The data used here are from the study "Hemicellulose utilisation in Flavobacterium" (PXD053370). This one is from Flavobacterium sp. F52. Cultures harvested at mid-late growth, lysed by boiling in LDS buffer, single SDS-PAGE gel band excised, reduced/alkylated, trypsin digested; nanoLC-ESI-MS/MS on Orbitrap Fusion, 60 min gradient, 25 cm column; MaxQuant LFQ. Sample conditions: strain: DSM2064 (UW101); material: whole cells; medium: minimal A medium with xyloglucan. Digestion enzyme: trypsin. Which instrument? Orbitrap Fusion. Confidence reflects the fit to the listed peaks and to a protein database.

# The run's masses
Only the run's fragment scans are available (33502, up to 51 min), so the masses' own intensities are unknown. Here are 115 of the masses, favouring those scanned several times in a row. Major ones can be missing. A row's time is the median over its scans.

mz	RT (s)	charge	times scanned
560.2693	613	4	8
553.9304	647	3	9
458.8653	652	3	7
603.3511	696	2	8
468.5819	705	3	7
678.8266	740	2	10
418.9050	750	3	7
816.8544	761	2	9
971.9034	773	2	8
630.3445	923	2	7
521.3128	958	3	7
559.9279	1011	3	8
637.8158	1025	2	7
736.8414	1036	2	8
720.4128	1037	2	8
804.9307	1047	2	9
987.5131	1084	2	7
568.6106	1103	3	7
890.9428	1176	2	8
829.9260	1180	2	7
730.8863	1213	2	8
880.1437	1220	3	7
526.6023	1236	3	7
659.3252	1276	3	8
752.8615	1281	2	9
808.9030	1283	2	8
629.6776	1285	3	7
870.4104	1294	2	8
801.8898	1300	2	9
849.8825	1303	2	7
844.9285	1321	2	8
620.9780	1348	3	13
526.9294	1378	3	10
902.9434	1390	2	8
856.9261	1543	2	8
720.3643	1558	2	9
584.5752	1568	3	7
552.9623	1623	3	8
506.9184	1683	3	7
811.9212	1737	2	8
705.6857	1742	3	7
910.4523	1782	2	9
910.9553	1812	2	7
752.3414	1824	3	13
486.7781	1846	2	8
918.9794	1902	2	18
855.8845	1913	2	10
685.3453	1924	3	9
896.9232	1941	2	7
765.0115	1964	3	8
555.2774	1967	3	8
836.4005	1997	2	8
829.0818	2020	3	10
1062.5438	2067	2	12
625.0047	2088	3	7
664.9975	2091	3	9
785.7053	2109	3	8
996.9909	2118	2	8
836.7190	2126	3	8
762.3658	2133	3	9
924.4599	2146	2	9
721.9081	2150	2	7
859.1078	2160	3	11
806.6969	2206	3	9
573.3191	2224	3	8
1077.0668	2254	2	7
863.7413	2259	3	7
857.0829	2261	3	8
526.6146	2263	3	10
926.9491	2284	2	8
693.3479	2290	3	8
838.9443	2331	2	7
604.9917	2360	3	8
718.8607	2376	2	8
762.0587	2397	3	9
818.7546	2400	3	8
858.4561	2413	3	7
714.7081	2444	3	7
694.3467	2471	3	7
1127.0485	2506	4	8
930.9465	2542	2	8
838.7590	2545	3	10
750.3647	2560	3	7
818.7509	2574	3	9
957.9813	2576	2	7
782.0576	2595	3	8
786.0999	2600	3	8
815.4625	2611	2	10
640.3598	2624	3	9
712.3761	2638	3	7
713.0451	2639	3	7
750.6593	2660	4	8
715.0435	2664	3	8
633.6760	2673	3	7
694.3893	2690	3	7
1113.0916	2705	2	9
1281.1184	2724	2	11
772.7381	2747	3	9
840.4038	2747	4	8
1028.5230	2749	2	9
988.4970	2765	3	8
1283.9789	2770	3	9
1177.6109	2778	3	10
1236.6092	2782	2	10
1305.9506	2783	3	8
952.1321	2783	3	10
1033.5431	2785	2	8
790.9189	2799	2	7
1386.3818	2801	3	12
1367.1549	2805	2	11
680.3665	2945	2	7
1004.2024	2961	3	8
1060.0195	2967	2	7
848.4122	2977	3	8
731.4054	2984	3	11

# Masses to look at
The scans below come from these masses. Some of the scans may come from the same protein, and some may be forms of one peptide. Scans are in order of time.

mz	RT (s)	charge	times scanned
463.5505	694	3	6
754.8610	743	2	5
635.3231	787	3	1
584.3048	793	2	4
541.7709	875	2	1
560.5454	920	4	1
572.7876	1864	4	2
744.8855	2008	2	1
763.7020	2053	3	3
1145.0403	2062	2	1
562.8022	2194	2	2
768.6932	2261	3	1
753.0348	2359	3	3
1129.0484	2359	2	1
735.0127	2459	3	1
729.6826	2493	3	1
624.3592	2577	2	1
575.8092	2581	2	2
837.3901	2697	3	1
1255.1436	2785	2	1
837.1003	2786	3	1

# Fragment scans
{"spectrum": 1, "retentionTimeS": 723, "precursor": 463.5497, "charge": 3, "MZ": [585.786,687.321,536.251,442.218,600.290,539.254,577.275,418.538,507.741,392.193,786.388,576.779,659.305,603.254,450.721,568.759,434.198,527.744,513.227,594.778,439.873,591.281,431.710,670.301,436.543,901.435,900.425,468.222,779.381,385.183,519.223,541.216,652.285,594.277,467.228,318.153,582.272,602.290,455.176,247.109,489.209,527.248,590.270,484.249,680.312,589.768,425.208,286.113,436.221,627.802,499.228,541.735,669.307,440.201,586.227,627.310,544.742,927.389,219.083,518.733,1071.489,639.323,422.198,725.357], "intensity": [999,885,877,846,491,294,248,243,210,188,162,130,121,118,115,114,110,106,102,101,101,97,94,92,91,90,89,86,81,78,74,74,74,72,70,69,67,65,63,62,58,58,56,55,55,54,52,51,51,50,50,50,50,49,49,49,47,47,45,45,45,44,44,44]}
Rank 1: AM[Oxidation]VGNNVSHAMNK
Est. probability: 99%
Not ruled out: none in contention
Protein: Large ribosomal subunit protein bL28 (rpmB, A0A1G5I0L9, Flavobacterium anhuiense)
Annotated peaks: 392.193: y3+ | 600.290: y5+ | 687.321: y6+ | 786.388: y7+ | 900.425: y8+ | 450.721: y8++ | 507.741: y9++ | 1071.489: y10+ | 536.251: y10++ | 585.786: y11++ | 659.305: y12++ | 439.873: y12+++ | 219.083: b2+ | 318.153: b3+ | 489.209: b5+ | 603.254: b6+ | 499.228: b10++ | 669.307: y6-H2O+ | 670.301: y6-NH3+ | 385.183: y7-NH3++ | 527.248: y10-H2O++ | 527.744: y10-NH3++ | 576.779: y11-H2O++ | 577.275: y11-NH3++ | 539.254: b6-CH4SO+ | 586.227: b6-NH3+ | 725.357: b8-CH4SO+ | 442.218: precursor-CH4SO+++ | 247.109: int(M[Oxidation]V) | 286.113: int(GNN) | 901.435: y8+ isotope

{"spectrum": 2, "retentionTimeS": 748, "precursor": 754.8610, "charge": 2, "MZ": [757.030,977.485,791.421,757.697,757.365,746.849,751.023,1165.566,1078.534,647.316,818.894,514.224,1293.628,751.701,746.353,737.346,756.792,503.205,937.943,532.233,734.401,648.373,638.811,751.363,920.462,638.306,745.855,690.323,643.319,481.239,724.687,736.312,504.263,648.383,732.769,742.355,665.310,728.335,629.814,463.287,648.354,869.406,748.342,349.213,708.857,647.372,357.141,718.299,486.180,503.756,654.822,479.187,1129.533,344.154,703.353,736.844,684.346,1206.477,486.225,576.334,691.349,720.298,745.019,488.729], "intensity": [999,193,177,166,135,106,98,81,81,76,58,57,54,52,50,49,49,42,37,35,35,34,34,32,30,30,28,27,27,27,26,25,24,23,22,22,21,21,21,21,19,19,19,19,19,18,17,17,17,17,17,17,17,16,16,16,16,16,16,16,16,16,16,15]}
Rank 1: SQQSTGEGSANLTTK
Est. probability: 99%
Not ruled out: none in contention
Annotated peaks: 349.213: y3+ | 576.334: y5+ | 647.372: y6+ | 734.401: y7+ | 791.421: y8+ | 920.462: y9+ | 977.485: y10+ | 1078.534: y11+ | 1165.566: y12+ | 1293.628: y13+ | 647.316: y13++ | 344.154: b3+ | 532.233: b5+ | 718.299: b7+ | 638.306: y13-H2O++ | 638.811: y13-NH3++ | 514.224: b5-H2O+ | 745.855: precursor-H2O++ | 746.353: precursor-NH3++

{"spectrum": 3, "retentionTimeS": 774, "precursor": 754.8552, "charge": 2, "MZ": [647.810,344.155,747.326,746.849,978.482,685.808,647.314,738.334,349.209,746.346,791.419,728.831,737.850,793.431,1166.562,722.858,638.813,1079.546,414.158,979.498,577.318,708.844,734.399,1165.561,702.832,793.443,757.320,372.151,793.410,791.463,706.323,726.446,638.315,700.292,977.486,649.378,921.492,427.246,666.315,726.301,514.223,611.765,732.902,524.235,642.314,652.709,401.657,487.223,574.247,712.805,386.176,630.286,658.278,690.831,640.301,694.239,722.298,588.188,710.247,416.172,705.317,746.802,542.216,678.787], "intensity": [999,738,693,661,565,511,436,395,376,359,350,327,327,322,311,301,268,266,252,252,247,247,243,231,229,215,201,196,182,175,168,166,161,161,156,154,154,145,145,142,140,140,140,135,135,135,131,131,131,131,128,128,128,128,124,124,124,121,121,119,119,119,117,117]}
The same precursor as scan 2 and at about the same time. Recurring here: that scan's b3+, y3+, y7+, y8+, y10+, y12+ and y13++.
Rank 1: SQQSTGEGSANLTTK
Est. probability: 90%
Not ruled out: none in contention
Annotated peaks: 349.209: y3+ | 734.399: y7+ | 791.419: y8+ | 977.486: y10+ | 1165.561: y12+ | 647.314: y13++ | 344.155: b3+ | 638.315: y13-H2O++ | 702.832: y14-NH3++ | 414.158: b4-NH3+ | 514.223: b5-H2O+ | 700.292: b7-H2O+ | 746.346: precursor-NH3++ | 1166.562: y12+ isotope

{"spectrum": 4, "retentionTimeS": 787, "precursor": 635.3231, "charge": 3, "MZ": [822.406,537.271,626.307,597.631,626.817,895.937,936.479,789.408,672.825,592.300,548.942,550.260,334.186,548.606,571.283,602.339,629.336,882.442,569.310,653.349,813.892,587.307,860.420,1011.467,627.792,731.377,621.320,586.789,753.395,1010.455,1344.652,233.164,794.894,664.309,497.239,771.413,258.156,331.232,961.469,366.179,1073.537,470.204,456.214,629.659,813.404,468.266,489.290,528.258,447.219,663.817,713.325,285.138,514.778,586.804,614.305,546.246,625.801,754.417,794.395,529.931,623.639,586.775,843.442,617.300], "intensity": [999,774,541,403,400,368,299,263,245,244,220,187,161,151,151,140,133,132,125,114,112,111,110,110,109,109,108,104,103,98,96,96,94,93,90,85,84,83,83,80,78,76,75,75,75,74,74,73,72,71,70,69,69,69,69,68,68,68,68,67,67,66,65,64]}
Rank 1: LFGGGKPNATTEENKANR
Est. probability: 90%
Not ruled out: none in contention
Annotated peaks: 602.339: y5+ | 731.377: y6+ | 860.420: y7+ | 961.469: y8+ | 1344.652: y12+ | 672.825: y12++ | 822.406: y16++ | 548.606: y16+++ | 895.937: y17++ | 597.631: y17+++ | 771.413: b8+ | 587.307: b12++ | 663.817: y12-H2O++ | 664.309: y12-NH3++ | 813.404: y16-H2O++ | 813.892: y16-NH3++ | 753.395: b8-H2O+ | 233.164: a2+ | 629.659: precursor-NH3+++ | 548.942: y16+++ isotope

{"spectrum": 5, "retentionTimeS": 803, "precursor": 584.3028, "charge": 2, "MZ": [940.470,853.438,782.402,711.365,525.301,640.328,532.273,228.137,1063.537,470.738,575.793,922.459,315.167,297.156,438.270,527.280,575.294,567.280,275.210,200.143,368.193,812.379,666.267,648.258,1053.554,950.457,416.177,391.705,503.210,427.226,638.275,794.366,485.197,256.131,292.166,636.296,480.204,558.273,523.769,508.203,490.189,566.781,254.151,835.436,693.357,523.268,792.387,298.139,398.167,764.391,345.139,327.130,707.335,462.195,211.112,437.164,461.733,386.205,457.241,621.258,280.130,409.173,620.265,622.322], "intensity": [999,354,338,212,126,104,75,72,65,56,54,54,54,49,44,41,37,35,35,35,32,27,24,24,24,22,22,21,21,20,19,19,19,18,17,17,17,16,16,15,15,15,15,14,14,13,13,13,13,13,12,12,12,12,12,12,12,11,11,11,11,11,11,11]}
Rank 1: NLSAAADSYKK
Est. probability: 99%
Not ruled out: none in contention
Annotated peaks: 275.210: y2+ | 438.270: y3+ | 525.301: y4+ | 640.328: y5+ | 711.365: y6+ | 782.402: y7+ | 391.705: y7++ | 853.438: y8+ | 427.226: y8++ | 940.470: y9+ | 470.738: y9++ | 1053.554: y10+ | 527.280: y10++ | 228.137: b2+ | 315.167: b3+ | 386.205: b4+ | 457.241: b5+ | 622.322: y5-H2O+ | 693.357: y6-H2O+ | 764.391: y7-H2O+ | 835.436: y8-H2O+ | 922.459: y9-H2O+ | 461.733: y9-H2O++ | 297.156: b3-H2O+ | 298.139: b3-NH3+ | 368.193: b4-H2O+ | 575.294: precursor-H2O++ | 575.793: precursor-NH3++ | 292.166: int(YK) | 345.139: int(AADS) | 437.164: int(ADSY)

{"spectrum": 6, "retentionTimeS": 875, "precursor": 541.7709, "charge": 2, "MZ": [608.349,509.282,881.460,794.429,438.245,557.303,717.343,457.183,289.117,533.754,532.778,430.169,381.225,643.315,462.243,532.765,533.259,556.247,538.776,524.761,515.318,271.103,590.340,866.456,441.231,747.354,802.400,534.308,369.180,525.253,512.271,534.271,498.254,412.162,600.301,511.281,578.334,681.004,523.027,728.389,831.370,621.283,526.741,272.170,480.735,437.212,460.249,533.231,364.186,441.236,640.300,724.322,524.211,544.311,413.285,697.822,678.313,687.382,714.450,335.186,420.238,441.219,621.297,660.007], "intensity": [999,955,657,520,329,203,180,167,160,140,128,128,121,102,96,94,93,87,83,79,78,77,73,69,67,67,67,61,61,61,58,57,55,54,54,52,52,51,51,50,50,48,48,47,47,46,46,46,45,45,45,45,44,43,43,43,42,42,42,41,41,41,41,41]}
Rank 1: SNSWVAGPHK
Est. probability: 99%
Not ruled out: none in contention
Annotated peaks: 381.225: y3+ | 438.245: y4+ | 509.282: y5+ | 608.349: y6+ | 794.429: y7+ | 881.460: y8+ | 441.236: y8++ | 498.254: y9++ | 289.117: b3+ | 271.103: b3-H2O+ | 457.183: b4-H2O+ | 556.247: b5-H2O+ | 532.765: precursor-H2O++ | 533.259: precursor-NH3++

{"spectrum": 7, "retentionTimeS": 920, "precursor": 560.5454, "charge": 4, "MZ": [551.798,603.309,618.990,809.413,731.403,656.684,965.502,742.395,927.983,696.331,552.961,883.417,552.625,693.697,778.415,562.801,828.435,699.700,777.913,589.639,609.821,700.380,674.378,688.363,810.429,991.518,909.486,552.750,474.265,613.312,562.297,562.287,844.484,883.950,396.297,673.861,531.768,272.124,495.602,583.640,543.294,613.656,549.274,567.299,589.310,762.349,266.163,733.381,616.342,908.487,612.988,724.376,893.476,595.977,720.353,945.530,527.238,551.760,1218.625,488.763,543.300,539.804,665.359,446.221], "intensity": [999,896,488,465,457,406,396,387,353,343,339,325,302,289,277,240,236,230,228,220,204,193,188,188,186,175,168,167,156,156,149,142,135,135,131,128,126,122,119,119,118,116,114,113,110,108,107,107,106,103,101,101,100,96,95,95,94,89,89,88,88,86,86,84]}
Rank 1: unknown

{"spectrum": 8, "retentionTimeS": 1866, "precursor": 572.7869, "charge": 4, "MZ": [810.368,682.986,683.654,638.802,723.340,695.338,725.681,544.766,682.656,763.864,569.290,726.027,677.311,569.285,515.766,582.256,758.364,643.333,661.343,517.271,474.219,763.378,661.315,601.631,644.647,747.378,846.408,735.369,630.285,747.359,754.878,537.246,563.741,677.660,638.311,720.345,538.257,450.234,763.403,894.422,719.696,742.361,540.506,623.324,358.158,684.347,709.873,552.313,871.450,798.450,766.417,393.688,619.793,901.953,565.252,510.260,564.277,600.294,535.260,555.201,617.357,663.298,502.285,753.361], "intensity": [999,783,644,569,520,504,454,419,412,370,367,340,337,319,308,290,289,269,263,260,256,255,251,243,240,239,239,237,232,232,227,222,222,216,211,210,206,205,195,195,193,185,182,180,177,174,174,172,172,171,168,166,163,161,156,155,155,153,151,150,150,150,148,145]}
Rank 1: LKDELYHIISQ[Deamidated]HSGQSFER
Est. probability: 95%
Not ruled out: none in contention
Annotated peaks: 538.257: y4+ | 723.340: y6+ | 810.368: y7+ | 474.219: y8++ | 582.256: y10++ | 638.802: y11++ | 695.338: y12++ | 763.864: y13++ | 901.953: y15++ | 601.631: y15+++ | 644.647: y16+++ | 682.986: y17+++ | 725.681: y18+++ | 450.234: b7++ | 630.285: y11-NH3++ | 763.378: precursor+++ | 358.158: int(DEL)

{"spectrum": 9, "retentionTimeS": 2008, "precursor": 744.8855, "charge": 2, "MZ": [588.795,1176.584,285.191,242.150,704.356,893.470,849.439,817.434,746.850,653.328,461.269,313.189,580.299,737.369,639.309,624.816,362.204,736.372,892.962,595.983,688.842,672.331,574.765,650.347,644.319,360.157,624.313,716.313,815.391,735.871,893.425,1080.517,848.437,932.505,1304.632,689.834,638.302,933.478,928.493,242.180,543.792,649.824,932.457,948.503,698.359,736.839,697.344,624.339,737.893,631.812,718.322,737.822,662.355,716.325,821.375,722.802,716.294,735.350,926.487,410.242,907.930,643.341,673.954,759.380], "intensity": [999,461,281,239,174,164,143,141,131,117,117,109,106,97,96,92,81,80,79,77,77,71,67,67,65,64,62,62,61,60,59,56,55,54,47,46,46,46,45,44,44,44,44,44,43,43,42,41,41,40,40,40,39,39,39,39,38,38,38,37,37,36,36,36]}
Rank 1: IAGAPFDLNEVSQK
Est. probability: 99%
Not ruled out: none in contention
Annotated peaks: 362.204: y3+ | 461.269: y4+ | 704.356: y6+ | 817.434: y7+ | 932.457: y8+ | 1176.584: y10+ | 588.795: y10++ | 624.313: y11++ | 1304.632: y12+ | 242.150: b3+ | 313.189: b4+ | 410.242: b5+ | 672.331: b7+ | 644.319: y12-NH3++ | 285.191: a4+ | 735.871: precursor-H2O++ | 736.372: precursor-NH3++ | 716.325: int(PFDLNE) | 624.816: y11++ isotope

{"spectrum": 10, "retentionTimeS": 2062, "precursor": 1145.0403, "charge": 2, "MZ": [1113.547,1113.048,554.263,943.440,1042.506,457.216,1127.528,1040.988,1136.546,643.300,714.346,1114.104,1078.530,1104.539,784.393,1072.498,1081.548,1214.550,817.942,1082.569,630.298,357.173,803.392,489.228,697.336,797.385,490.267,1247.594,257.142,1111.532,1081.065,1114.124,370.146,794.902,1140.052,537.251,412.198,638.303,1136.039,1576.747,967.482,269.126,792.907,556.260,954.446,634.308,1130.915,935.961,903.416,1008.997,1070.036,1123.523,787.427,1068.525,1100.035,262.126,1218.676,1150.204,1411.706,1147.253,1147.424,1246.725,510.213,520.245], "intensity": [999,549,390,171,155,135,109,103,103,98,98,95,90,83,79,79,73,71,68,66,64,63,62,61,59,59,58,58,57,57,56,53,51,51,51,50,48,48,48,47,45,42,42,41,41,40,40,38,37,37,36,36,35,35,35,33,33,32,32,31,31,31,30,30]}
Rank 1: AHFTWATQVGDKVFM[Oxidation]PYM[Oxidation]K
Est. probability: 98%
Not ruled out: none in contention
Annotated peaks: 554.263: y4+ | 1247.594: y10+ | 967.482: y16++ | 1040.988: y17++ | 457.216: b4+ | 643.300: b5+ | 714.346: b6+ | 943.440: b8+ | 1042.506: b9+ | 1214.550: b11+ | 794.902: b14++ | 490.267: y4-CH4SO+ | 1008.997: y17-CH4SO++ | 797.385: b7-H2O+ | 1113.048: precursor-CH4SO++ | 1136.039: precursor-H2O++ | 1136.546: precursor-NH3++ | 1113.547: precursor-CH4SO++ isotope

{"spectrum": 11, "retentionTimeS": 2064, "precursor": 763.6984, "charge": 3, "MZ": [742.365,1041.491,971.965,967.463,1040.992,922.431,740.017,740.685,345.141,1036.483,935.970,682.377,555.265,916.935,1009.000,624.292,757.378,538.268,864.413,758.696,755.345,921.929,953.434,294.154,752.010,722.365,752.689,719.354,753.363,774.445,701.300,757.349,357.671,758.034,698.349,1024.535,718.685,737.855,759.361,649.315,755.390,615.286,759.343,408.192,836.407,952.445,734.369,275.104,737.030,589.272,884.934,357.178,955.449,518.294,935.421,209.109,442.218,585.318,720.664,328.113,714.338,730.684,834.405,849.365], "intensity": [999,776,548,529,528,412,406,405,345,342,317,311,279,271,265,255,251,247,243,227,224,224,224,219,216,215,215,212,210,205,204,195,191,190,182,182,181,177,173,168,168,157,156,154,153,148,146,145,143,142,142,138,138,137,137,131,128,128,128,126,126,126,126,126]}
The same neutral mass as scan 10, in a different charge state and at about the same time. Recurring here: scan 10's b6+, y16++ and y17++.
Rank 1: AHFTWATQVGDKVFM[Oxidation]PYM[Oxidation]K
Est. probability: 90%
Not ruled out: none in contention
Annotated peaks: 701.300: y5+ | 538.268: y8++ | 624.292: y10++ | 737.855: y12++ | 967.463: y16++ | 1040.992: y17++ | 740.017: y18+++ | 714.338: b6+ | 357.671: b6++ | 408.192: b7++ | 916.935: b16++ | 615.286: y10-H2O++ | 1009.000: y17-CH4SO++ | 742.365: precursor-CH4SO+++ | 1041.491: y17++ isotope

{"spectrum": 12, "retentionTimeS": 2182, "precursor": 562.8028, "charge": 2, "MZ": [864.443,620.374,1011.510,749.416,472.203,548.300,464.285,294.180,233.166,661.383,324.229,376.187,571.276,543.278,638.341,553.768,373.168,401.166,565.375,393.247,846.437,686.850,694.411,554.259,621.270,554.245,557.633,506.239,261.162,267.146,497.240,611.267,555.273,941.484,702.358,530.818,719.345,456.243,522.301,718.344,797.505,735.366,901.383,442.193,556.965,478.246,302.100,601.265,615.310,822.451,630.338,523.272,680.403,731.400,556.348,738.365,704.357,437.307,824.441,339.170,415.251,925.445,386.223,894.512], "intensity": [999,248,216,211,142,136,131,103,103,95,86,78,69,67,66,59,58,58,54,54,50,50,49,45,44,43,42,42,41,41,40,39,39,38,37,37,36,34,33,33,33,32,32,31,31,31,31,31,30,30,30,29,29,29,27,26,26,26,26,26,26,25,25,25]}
Rank 1: LFDEGVAVFK
Est. probability: 99%
Not ruled out: none in contention
Annotated peaks: 294.180: y2+ | 393.247: y3+ | 464.285: y4+ | 620.374: y6+ | 749.416: y7+ | 864.443: y8+ | 1011.510: y9+ | 261.162: b2+ | 376.187: b3+ | 731.400: y7-H2O+ | 846.437: y8-H2O+ | 233.166: a2+ | 401.166: int(DEGV)

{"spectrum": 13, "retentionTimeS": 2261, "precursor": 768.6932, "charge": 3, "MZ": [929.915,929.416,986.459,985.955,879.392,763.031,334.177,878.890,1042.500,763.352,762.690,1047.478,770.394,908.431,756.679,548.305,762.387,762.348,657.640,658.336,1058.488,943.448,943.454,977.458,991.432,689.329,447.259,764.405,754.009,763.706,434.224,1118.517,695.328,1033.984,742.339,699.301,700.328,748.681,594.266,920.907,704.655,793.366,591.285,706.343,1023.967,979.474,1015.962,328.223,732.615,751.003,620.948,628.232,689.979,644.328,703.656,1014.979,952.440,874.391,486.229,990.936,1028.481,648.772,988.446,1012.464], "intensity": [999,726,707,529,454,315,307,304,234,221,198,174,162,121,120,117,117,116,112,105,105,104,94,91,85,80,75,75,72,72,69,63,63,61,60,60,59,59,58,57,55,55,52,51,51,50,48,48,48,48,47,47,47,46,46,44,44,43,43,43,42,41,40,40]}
Rank 1: GYLLTGDEQFVDRFNDSEAK
Est. probability: 90%
Not ruled out: none in contention
Annotated peaks: 434.224: y4+ | 878.890: y15++ | 929.416: y16++ | 985.955: y17++ | 657.640: y17+++ | 1042.500: y18++ | 334.177: b3+ | 447.259: b4+ | 548.305: b5+ | 977.458: b9+ | 920.907: y16-NH3++ | 1033.984: y18-NH3++ | 762.690: precursor-H2O+++ | 763.031: precursor-NH3+++ | 328.223: int(LLT) | 879.392: y15++ isotope | 929.915: y16++ isotope | 986.459: y17++ isotope

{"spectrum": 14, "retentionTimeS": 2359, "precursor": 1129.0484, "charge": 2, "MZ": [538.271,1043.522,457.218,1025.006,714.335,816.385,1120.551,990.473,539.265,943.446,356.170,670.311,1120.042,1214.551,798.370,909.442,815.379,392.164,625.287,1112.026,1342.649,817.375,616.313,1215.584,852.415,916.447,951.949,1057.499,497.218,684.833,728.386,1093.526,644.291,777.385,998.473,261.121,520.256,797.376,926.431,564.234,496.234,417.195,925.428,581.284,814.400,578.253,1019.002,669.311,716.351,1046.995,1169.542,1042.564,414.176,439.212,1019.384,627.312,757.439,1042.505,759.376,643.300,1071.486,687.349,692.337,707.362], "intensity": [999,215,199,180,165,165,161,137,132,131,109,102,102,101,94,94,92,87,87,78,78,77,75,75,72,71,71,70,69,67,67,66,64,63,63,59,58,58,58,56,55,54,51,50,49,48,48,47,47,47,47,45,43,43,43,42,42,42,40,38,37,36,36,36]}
Against scan 10, the neutral mass is about 31.98 Da lighter. The peaks in common include scan 10's b4+, b5+, b6+, b8+, b9+ and b11+. Moved by the same mass, divided by the ion's charge: that scan's y10+ to 1215.584, y17++ to 1025.006.
Rank 1: AHFTWATQVGDKVFMPYMK
Est. probability: 99%
Not ruled out: none in contention
Annotated peaks: 538.271: y4+ | 669.311: y5+ | 816.385: y6+ | 1043.522: y8+ | 1215.584: y10+ | 1025.006: y17++ | 1093.526: y18++ | 356.170: b3+ | 457.218: b4+ | 643.300: b5+ | 714.335: b6+ | 815.379: b7+ | 943.446: b8+ | 1042.505: b9+ | 1214.551: b11+ | 1342.649: b12+ | 990.473: b17++ | 520.256: y4-H2O+ | 439.212: b4-H2O+ | 625.287: b5-H2O+ | 797.376: b7-H2O+ | 925.428: b8-H2O+ | 1046.995: b18-H2O++ | 1120.042: precursor-H2O++ | 1120.551: precursor-NH3++ | 261.121: int(PY) | 392.164: int(MPY) | 926.431: b8-H2O+ isotope

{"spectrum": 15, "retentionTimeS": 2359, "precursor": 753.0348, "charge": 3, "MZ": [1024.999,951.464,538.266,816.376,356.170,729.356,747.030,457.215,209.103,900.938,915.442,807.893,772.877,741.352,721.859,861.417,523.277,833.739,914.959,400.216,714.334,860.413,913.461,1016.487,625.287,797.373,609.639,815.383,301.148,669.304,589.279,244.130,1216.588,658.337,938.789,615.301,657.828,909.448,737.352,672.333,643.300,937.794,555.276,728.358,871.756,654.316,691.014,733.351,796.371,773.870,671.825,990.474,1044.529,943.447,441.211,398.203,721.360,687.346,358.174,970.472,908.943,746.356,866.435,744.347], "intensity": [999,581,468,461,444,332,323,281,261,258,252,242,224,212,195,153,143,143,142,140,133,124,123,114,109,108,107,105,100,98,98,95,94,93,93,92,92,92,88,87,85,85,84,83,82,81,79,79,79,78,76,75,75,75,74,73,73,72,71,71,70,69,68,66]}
Same neutral mass as scan 14, in a different charge state and at about the same time. The peaks in common include that scan's b6+, b7+, b8+, b17++, y4+, y5+, y6+ and y17++.
Rank 1: AHFTWATQVGDKVFMPYMK
Est. probability: 99%
Not ruled out: none in contention
Annotated peaks: 441.211: y3+ | 538.266: y4+ | 669.304: y5+ | 816.376: y6+ | 915.442: y7+ | 657.828: y11++ | 721.859: y12++ | 807.893: y14++ | 900.938: y15++ | 951.464: y16++ | 1024.999: y17++ | 729.356: y18+++ | 209.103: b2+ | 356.170: b3+ | 457.215: b4+ | 643.300: b5+ | 714.334: b6+ | 815.383: b7+ | 943.447: b8+ | 671.825: b12++ | 721.360: b13++ | 860.413: b15++ | 908.943: b16++ | 990.474: b17++ | 1016.487: y17-NH3++ | 625.287: b5-H2O+ | 797.373: b7-H2O+ | 615.301: a5+ | 747.030: precursor-H2O+++ | 244.130: int(DK) | 301.148: int(ATQ) | 400.216: int(ATQV) | 672.333: b12++ isotope | 909.448: b16++ isotope

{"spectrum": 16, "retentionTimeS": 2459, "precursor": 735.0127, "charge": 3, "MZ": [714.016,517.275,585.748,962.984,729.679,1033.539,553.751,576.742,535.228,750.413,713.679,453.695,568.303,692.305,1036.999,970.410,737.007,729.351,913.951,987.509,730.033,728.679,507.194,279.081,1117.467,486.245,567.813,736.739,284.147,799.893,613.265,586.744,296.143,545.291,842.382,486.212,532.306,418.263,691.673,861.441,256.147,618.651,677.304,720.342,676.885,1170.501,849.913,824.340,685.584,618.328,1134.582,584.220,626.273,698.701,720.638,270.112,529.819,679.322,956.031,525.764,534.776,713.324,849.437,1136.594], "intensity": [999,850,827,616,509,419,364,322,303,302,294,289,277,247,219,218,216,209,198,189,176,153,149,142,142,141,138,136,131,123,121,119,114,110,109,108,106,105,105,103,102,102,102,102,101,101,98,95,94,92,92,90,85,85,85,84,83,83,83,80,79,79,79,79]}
Rank 1: MM[Oxidation]VEVHYYTPWNFAGLTK
Est. probability: 55%
Not ruled out: M[Oxidation]MVEVHYYTPWNFAGLTK - 35%
The fragments leave the site open.
Annotated peaks (first sequence): 418.263: y4+ | 750.413: y7+ | 1033.539: y9+ | 517.275: y9++ | 1134.582: y10+ | 962.984: y16++ | 279.081: b2+ | 507.194: b4+ | 453.695: b7++ | 535.228: b8++ | 1170.501: b9+ | 585.748: b9++ | 679.322: b6-CH4SO+ | 842.382: b7-CH4SO+ | 576.742: b9-H2O++ | 713.679: precursor-CH4SO+++ | 729.351: precursor-NH3+++ | 729.679: precursor-NH3+++ isotope

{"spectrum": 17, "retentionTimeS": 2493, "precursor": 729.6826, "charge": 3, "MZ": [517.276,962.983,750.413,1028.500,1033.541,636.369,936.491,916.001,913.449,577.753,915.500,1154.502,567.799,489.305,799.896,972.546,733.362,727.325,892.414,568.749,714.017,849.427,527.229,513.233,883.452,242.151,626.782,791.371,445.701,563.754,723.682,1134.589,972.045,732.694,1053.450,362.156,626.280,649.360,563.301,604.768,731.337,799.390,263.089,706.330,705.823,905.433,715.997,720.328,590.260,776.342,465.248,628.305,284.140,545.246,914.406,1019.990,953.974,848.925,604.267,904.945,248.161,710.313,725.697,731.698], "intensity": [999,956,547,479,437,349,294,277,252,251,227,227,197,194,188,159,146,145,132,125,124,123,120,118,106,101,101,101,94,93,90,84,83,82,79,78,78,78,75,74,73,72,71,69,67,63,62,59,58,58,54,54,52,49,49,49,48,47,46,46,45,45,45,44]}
Rank 1: MMVEVHYYTPWNFAGLTK
Est. probability: 99%
Not ruled out: none in contention
Annotated peaks: 248.161: y2+ | 489.305: y5+ | 636.369: y6+ | 750.413: y7+ | 936.491: y8+ | 1033.541: y9+ | 517.276: y9++ | 1134.589: y10+ | 567.799: y10++ | 799.390: y13++ | 848.925: y14++ | 913.449: y15++ | 962.983: y16++ | 1028.500: y17++ | 263.089: b2+ | 362.156: b3+ | 590.260: b5+ | 727.325: b6+ | 445.701: b7++ | 1053.450: b8+ | 527.229: b8++ | 1154.502: b9+ | 577.753: b9++ | 626.280: b10++ | 776.342: b12++ | 953.974: y16-H2O++ | 1019.990: y17-NH3++ | 568.749: b9-H2O++ | 710.313: b11-H2O++ | 723.682: precursor-H2O+++ | 242.151: int(AGL) | 284.140: int(PW) | 465.248: int(VEVH) | 545.246: int(PWNF) | 626.782: b10++ isotope

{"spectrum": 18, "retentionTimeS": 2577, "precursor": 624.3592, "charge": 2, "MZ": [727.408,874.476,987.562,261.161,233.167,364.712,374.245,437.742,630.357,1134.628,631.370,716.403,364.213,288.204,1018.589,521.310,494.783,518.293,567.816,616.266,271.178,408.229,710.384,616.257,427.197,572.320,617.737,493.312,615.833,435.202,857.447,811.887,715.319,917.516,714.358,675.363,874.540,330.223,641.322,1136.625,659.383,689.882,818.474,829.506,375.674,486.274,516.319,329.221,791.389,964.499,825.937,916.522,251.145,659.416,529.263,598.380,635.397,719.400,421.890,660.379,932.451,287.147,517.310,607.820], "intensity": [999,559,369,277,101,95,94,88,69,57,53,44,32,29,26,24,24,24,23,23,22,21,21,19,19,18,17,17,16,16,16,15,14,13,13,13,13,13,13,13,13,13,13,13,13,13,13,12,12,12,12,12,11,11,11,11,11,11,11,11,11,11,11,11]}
Rank 1: IFIFPNVELR
Est. probability: 99%
Not ruled out: none in contention
Annotated peaks: 288.204: y2+ | 516.319: y4+ | 630.357: y5+ | 727.408: y6+ | 364.213: y6++ | 874.476: y7+ | 437.742: y7++ | 987.562: y8+ | 1134.628: y9+ | 567.816: y9++ | 261.161: b2+ | 374.245: b3+ | 521.310: b4+ | 271.178: y2-NH3+ | 710.384: y6-NH3+ | 857.447: y7-NH3+ | 233.167: a2+ | 408.229: int(FIF)

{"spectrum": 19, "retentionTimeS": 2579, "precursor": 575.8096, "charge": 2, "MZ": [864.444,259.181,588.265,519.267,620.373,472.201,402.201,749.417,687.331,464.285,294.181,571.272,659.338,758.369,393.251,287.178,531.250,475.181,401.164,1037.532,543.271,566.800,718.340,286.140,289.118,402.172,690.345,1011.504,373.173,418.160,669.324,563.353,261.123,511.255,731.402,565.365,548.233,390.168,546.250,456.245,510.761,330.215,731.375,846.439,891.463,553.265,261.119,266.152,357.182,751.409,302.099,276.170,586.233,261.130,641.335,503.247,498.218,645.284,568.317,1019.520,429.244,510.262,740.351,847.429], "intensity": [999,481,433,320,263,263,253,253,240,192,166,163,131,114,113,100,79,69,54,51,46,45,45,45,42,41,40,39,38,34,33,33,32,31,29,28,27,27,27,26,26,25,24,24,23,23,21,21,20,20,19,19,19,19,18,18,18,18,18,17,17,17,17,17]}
Relative to scan 12, the neutral mass is about 26.01 Da heavier. Recurring here: that scan's y2+, y3+, y4+, y6+, y7+, y8+ and y9+. Moved by the same mass: that scan's b2+ to 287.178, b3+ to 402.201.
Rank 1: [Delta:H(2)C(2)]-LFDEGVAVFK
Est. probability: 50%
Not ruled out: none in contention
Annotated peaks: 294.181: y2+ | 393.251: y3+ | 464.285: y4+ | 563.353: y5+ | 620.373: y6+ | 749.417: y7+ | 864.444: y8+ | 1011.504: y9+ | 287.178: b2+ | 402.201: b3+ | 588.265: b5+ | 687.331: b6+ | 758.369: b7+ | 276.170: y2-H2O+ | 731.402: y7-H2O+ | 846.439: y8-H2O+ | 669.324: b6-H2O+ | 259.181: a2+ | 659.338: a6+ | 566.800: precursor-H2O++ | 286.140: int(EGV) | 302.099: int(DEG) | 401.164: int(DEGV)

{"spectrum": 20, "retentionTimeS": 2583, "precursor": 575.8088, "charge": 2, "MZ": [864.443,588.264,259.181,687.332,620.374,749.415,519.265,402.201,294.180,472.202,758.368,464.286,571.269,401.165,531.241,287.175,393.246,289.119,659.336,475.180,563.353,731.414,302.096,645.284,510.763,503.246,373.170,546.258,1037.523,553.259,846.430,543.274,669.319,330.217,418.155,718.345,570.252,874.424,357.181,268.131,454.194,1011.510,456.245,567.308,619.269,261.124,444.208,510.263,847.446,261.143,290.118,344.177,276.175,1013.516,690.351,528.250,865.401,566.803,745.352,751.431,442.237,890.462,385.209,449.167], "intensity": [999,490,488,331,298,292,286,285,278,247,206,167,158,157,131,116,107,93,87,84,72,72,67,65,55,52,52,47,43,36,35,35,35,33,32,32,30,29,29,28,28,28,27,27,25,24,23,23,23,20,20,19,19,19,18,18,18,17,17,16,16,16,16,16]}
Compared with scan 12, the neutral mass is about 26.01 Da heavier. Recurring here: scan 12's y2+, y3+, y4+, y6+, y7+, y8+ and y9+. Moved by the same mass: that scan's b2+ to 287.175, b3+ to 402.201.
Rank 1: [Delta:H(2)C(2)]-LFDEGVAVFK
Est. probability: 85%
Not ruled out: none in contention
Annotated peaks: 294.180: y2+ | 393.246: y3+ | 464.286: y4+ | 563.353: y5+ | 620.374: y6+ | 749.415: y7+ | 864.443: y8+ | 1011.510: y9+ | 287.175: b2+ | 402.201: b3+ | 531.241: b4+ | 588.264: b5+ | 687.332: b6+ | 758.368: b7+ | 846.430: y8-H2O+ | 570.252: b5-H2O+ | 669.319: b6-H2O+ | 259.181: a2+ | 503.246: a4+ | 659.336: a6+ | 566.803: precursor-H2O++ | 302.096: int(DEG) | 401.165: int(DEGV) | 449.167: int(FDEG)

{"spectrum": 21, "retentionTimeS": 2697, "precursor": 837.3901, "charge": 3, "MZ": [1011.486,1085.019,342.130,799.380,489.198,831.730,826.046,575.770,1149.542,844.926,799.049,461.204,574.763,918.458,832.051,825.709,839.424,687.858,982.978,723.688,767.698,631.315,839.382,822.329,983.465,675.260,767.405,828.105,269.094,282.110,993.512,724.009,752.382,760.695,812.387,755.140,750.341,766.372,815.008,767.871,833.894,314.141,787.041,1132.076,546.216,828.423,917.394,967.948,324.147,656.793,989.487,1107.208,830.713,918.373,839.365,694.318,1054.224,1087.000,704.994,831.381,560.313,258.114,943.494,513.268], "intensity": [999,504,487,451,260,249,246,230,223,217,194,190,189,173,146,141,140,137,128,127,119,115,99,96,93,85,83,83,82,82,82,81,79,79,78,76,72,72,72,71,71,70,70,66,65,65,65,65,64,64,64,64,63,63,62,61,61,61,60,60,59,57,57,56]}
Rank 1: DPEFGEFWQIIHDEFSETKR
Est. probability: 99%
Not ruled out: none in contention
Annotated peaks: 767.405: y6+ | 1011.486: y8+ | 574.763: y9++ | 631.315: y10++ | 687.858: y11++ | 844.926: y13++ | 918.458: y14++ | 982.978: y15++ | 1085.019: y17++ | 723.688: y17+++ | 1149.542: y18++ | 799.049: y19+++ | 342.130: b3+ | 489.198: b4+ | 546.216: b5+ | 675.260: b6+ | 822.329: b7+ | 750.341: b12++ | 314.141: a3+ | 461.204: a4+ | 831.381: precursor-H2O+++ | 831.730: precursor-NH3+++ | 799.380: y19+++ isotope

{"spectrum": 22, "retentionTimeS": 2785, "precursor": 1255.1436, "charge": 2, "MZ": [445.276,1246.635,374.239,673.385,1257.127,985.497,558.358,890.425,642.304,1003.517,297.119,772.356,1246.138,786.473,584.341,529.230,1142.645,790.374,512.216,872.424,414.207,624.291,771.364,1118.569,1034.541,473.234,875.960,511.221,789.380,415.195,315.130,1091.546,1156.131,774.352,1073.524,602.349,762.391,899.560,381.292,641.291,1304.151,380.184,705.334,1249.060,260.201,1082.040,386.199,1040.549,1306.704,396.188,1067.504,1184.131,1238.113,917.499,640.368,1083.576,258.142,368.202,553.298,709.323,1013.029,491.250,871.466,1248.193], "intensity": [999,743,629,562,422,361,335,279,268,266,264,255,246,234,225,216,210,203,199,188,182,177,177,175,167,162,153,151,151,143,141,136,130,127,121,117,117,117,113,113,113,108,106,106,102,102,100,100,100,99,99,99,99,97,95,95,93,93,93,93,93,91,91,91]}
Rank 1: EANVDLFTLSNYENLLDLAVQK
Est. probability: 99%
Not ruled out: none in contention
Protein: Orotate phosphoribosyltransferase (pyrE, A0AAC9D046, Flavobacterium anhuiense)
Annotated peaks: 374.239: y3+ | 445.276: y4+ | 558.358: y5+ | 673.385: y6+ | 786.473: y7+ | 899.560: y8+ | 1142.645: y10+ | 315.130: b3+ | 529.230: b5+ | 642.304: b6+ | 789.380: b7+ | 890.425: b8+ | 1003.517: b9+ | 258.142: y2-NH3+ | 297.119: b3-H2O+ | 396.188: b4-H2O+ | 511.221: b5-H2O+ | 624.291: b6-H2O+ | 771.364: b7-H2O+ | 772.356: b7-NH3+ | 872.424: b8-H2O+ | 985.497: b9-H2O+ | 1073.524: b10-NH3+ | 1246.138: precursor-H2O++ | 1246.635: precursor-NH3++

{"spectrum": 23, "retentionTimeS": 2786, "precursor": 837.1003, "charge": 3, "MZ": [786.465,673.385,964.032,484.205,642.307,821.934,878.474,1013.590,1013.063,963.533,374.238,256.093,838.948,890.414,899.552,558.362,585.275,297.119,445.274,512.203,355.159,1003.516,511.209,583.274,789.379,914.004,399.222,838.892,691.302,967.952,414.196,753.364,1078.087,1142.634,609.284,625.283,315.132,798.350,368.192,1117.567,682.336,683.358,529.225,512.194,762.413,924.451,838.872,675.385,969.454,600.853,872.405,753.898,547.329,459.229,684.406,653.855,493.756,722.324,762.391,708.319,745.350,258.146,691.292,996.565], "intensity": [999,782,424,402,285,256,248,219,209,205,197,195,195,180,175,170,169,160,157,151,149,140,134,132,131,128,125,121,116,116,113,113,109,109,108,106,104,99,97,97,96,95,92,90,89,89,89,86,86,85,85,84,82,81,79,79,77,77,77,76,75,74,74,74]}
Same neutral mass as scan 22, at another charge and at about the same time. Shared peaks include that scan's b9+, y3+, y4+, y5+, y6+, y7+, y8+ and y10+.
Rank 1: EANVDLFTLSNYENLLDLAVQK
Est. probability: 99%
Not ruled out: none in contention
Protein: Orotate phosphoribosyltransferase (pyrE, A0AAC9D046, Flavobacterium anhuiense)
Annotated peaks: 374.238: y3+ | 445.274: y4+ | 558.362: y5+ | 673.385: y6+ | 786.465: y7+ | 899.552: y8+ | 1013.590: y9+ | 1142.634: y10+ | 753.898: y13++ | 315.132: b3+ | 414.196: b4+ | 529.225: b5+ | 642.307: b6+ | 789.379: b7+ | 890.414: b8+ | 1003.516: b9+ | 258.146: y2-NH3+ | 996.565: y9-NH3+ | 297.119: b3-H2O+ | 511.209: b5-H2O+ | 512.203: b5-NH3+ | 625.283: b6-NH3+ | 872.405: b8-H2O+ | 399.222: int(DLAV)

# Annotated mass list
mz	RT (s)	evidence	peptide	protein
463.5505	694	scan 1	AM[Oxidation]VGNNVSHAMNK	rpmB
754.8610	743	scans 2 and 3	SQQSTGEGSANLTTK	-
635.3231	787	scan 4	LFGGGKPNATTEENKANR	-
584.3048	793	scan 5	NLSAAADSYKK	-
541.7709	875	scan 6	SNSWVAGPHK	-
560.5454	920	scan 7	unknown	-
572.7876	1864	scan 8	LKDELYHIISQ[Deamidated]HSGQSFER	-
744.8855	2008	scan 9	IAGAPFDLNEVSQK	-
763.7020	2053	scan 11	AHFTWATQVGDKVFM[Oxidation]PYM[Oxidation]K	-
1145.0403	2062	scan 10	AHFTWATQVGDKVFM[Oxidation]PYM[Oxidation]K	-
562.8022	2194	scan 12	LFDEGVAVFK	-
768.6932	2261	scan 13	GYLLTGDEQFVDRFNDSEAK	-
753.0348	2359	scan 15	AHFTWATQVGDKVFMPYMK	-
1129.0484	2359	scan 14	AHFTWATQVGDKVFMPYMK	-
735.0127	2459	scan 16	MM[Oxidation]VEVHYYTPWNFAGLTK (site uncertain)	-
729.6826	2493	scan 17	MMVEVHYYTPWNFAGLTK	-
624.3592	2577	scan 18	IFIFPNVELR	-
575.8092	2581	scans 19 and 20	[Delta:H(2)C(2)]-LFDEGVAVFK	-
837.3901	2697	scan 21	DPEFGEFWQIIHDEFSETKR	-
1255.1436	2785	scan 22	EANVDLFTLSNYENLLDLAVQK	pyrE
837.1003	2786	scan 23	EANVDLFTLSNYENLLDLAVQK	pyrE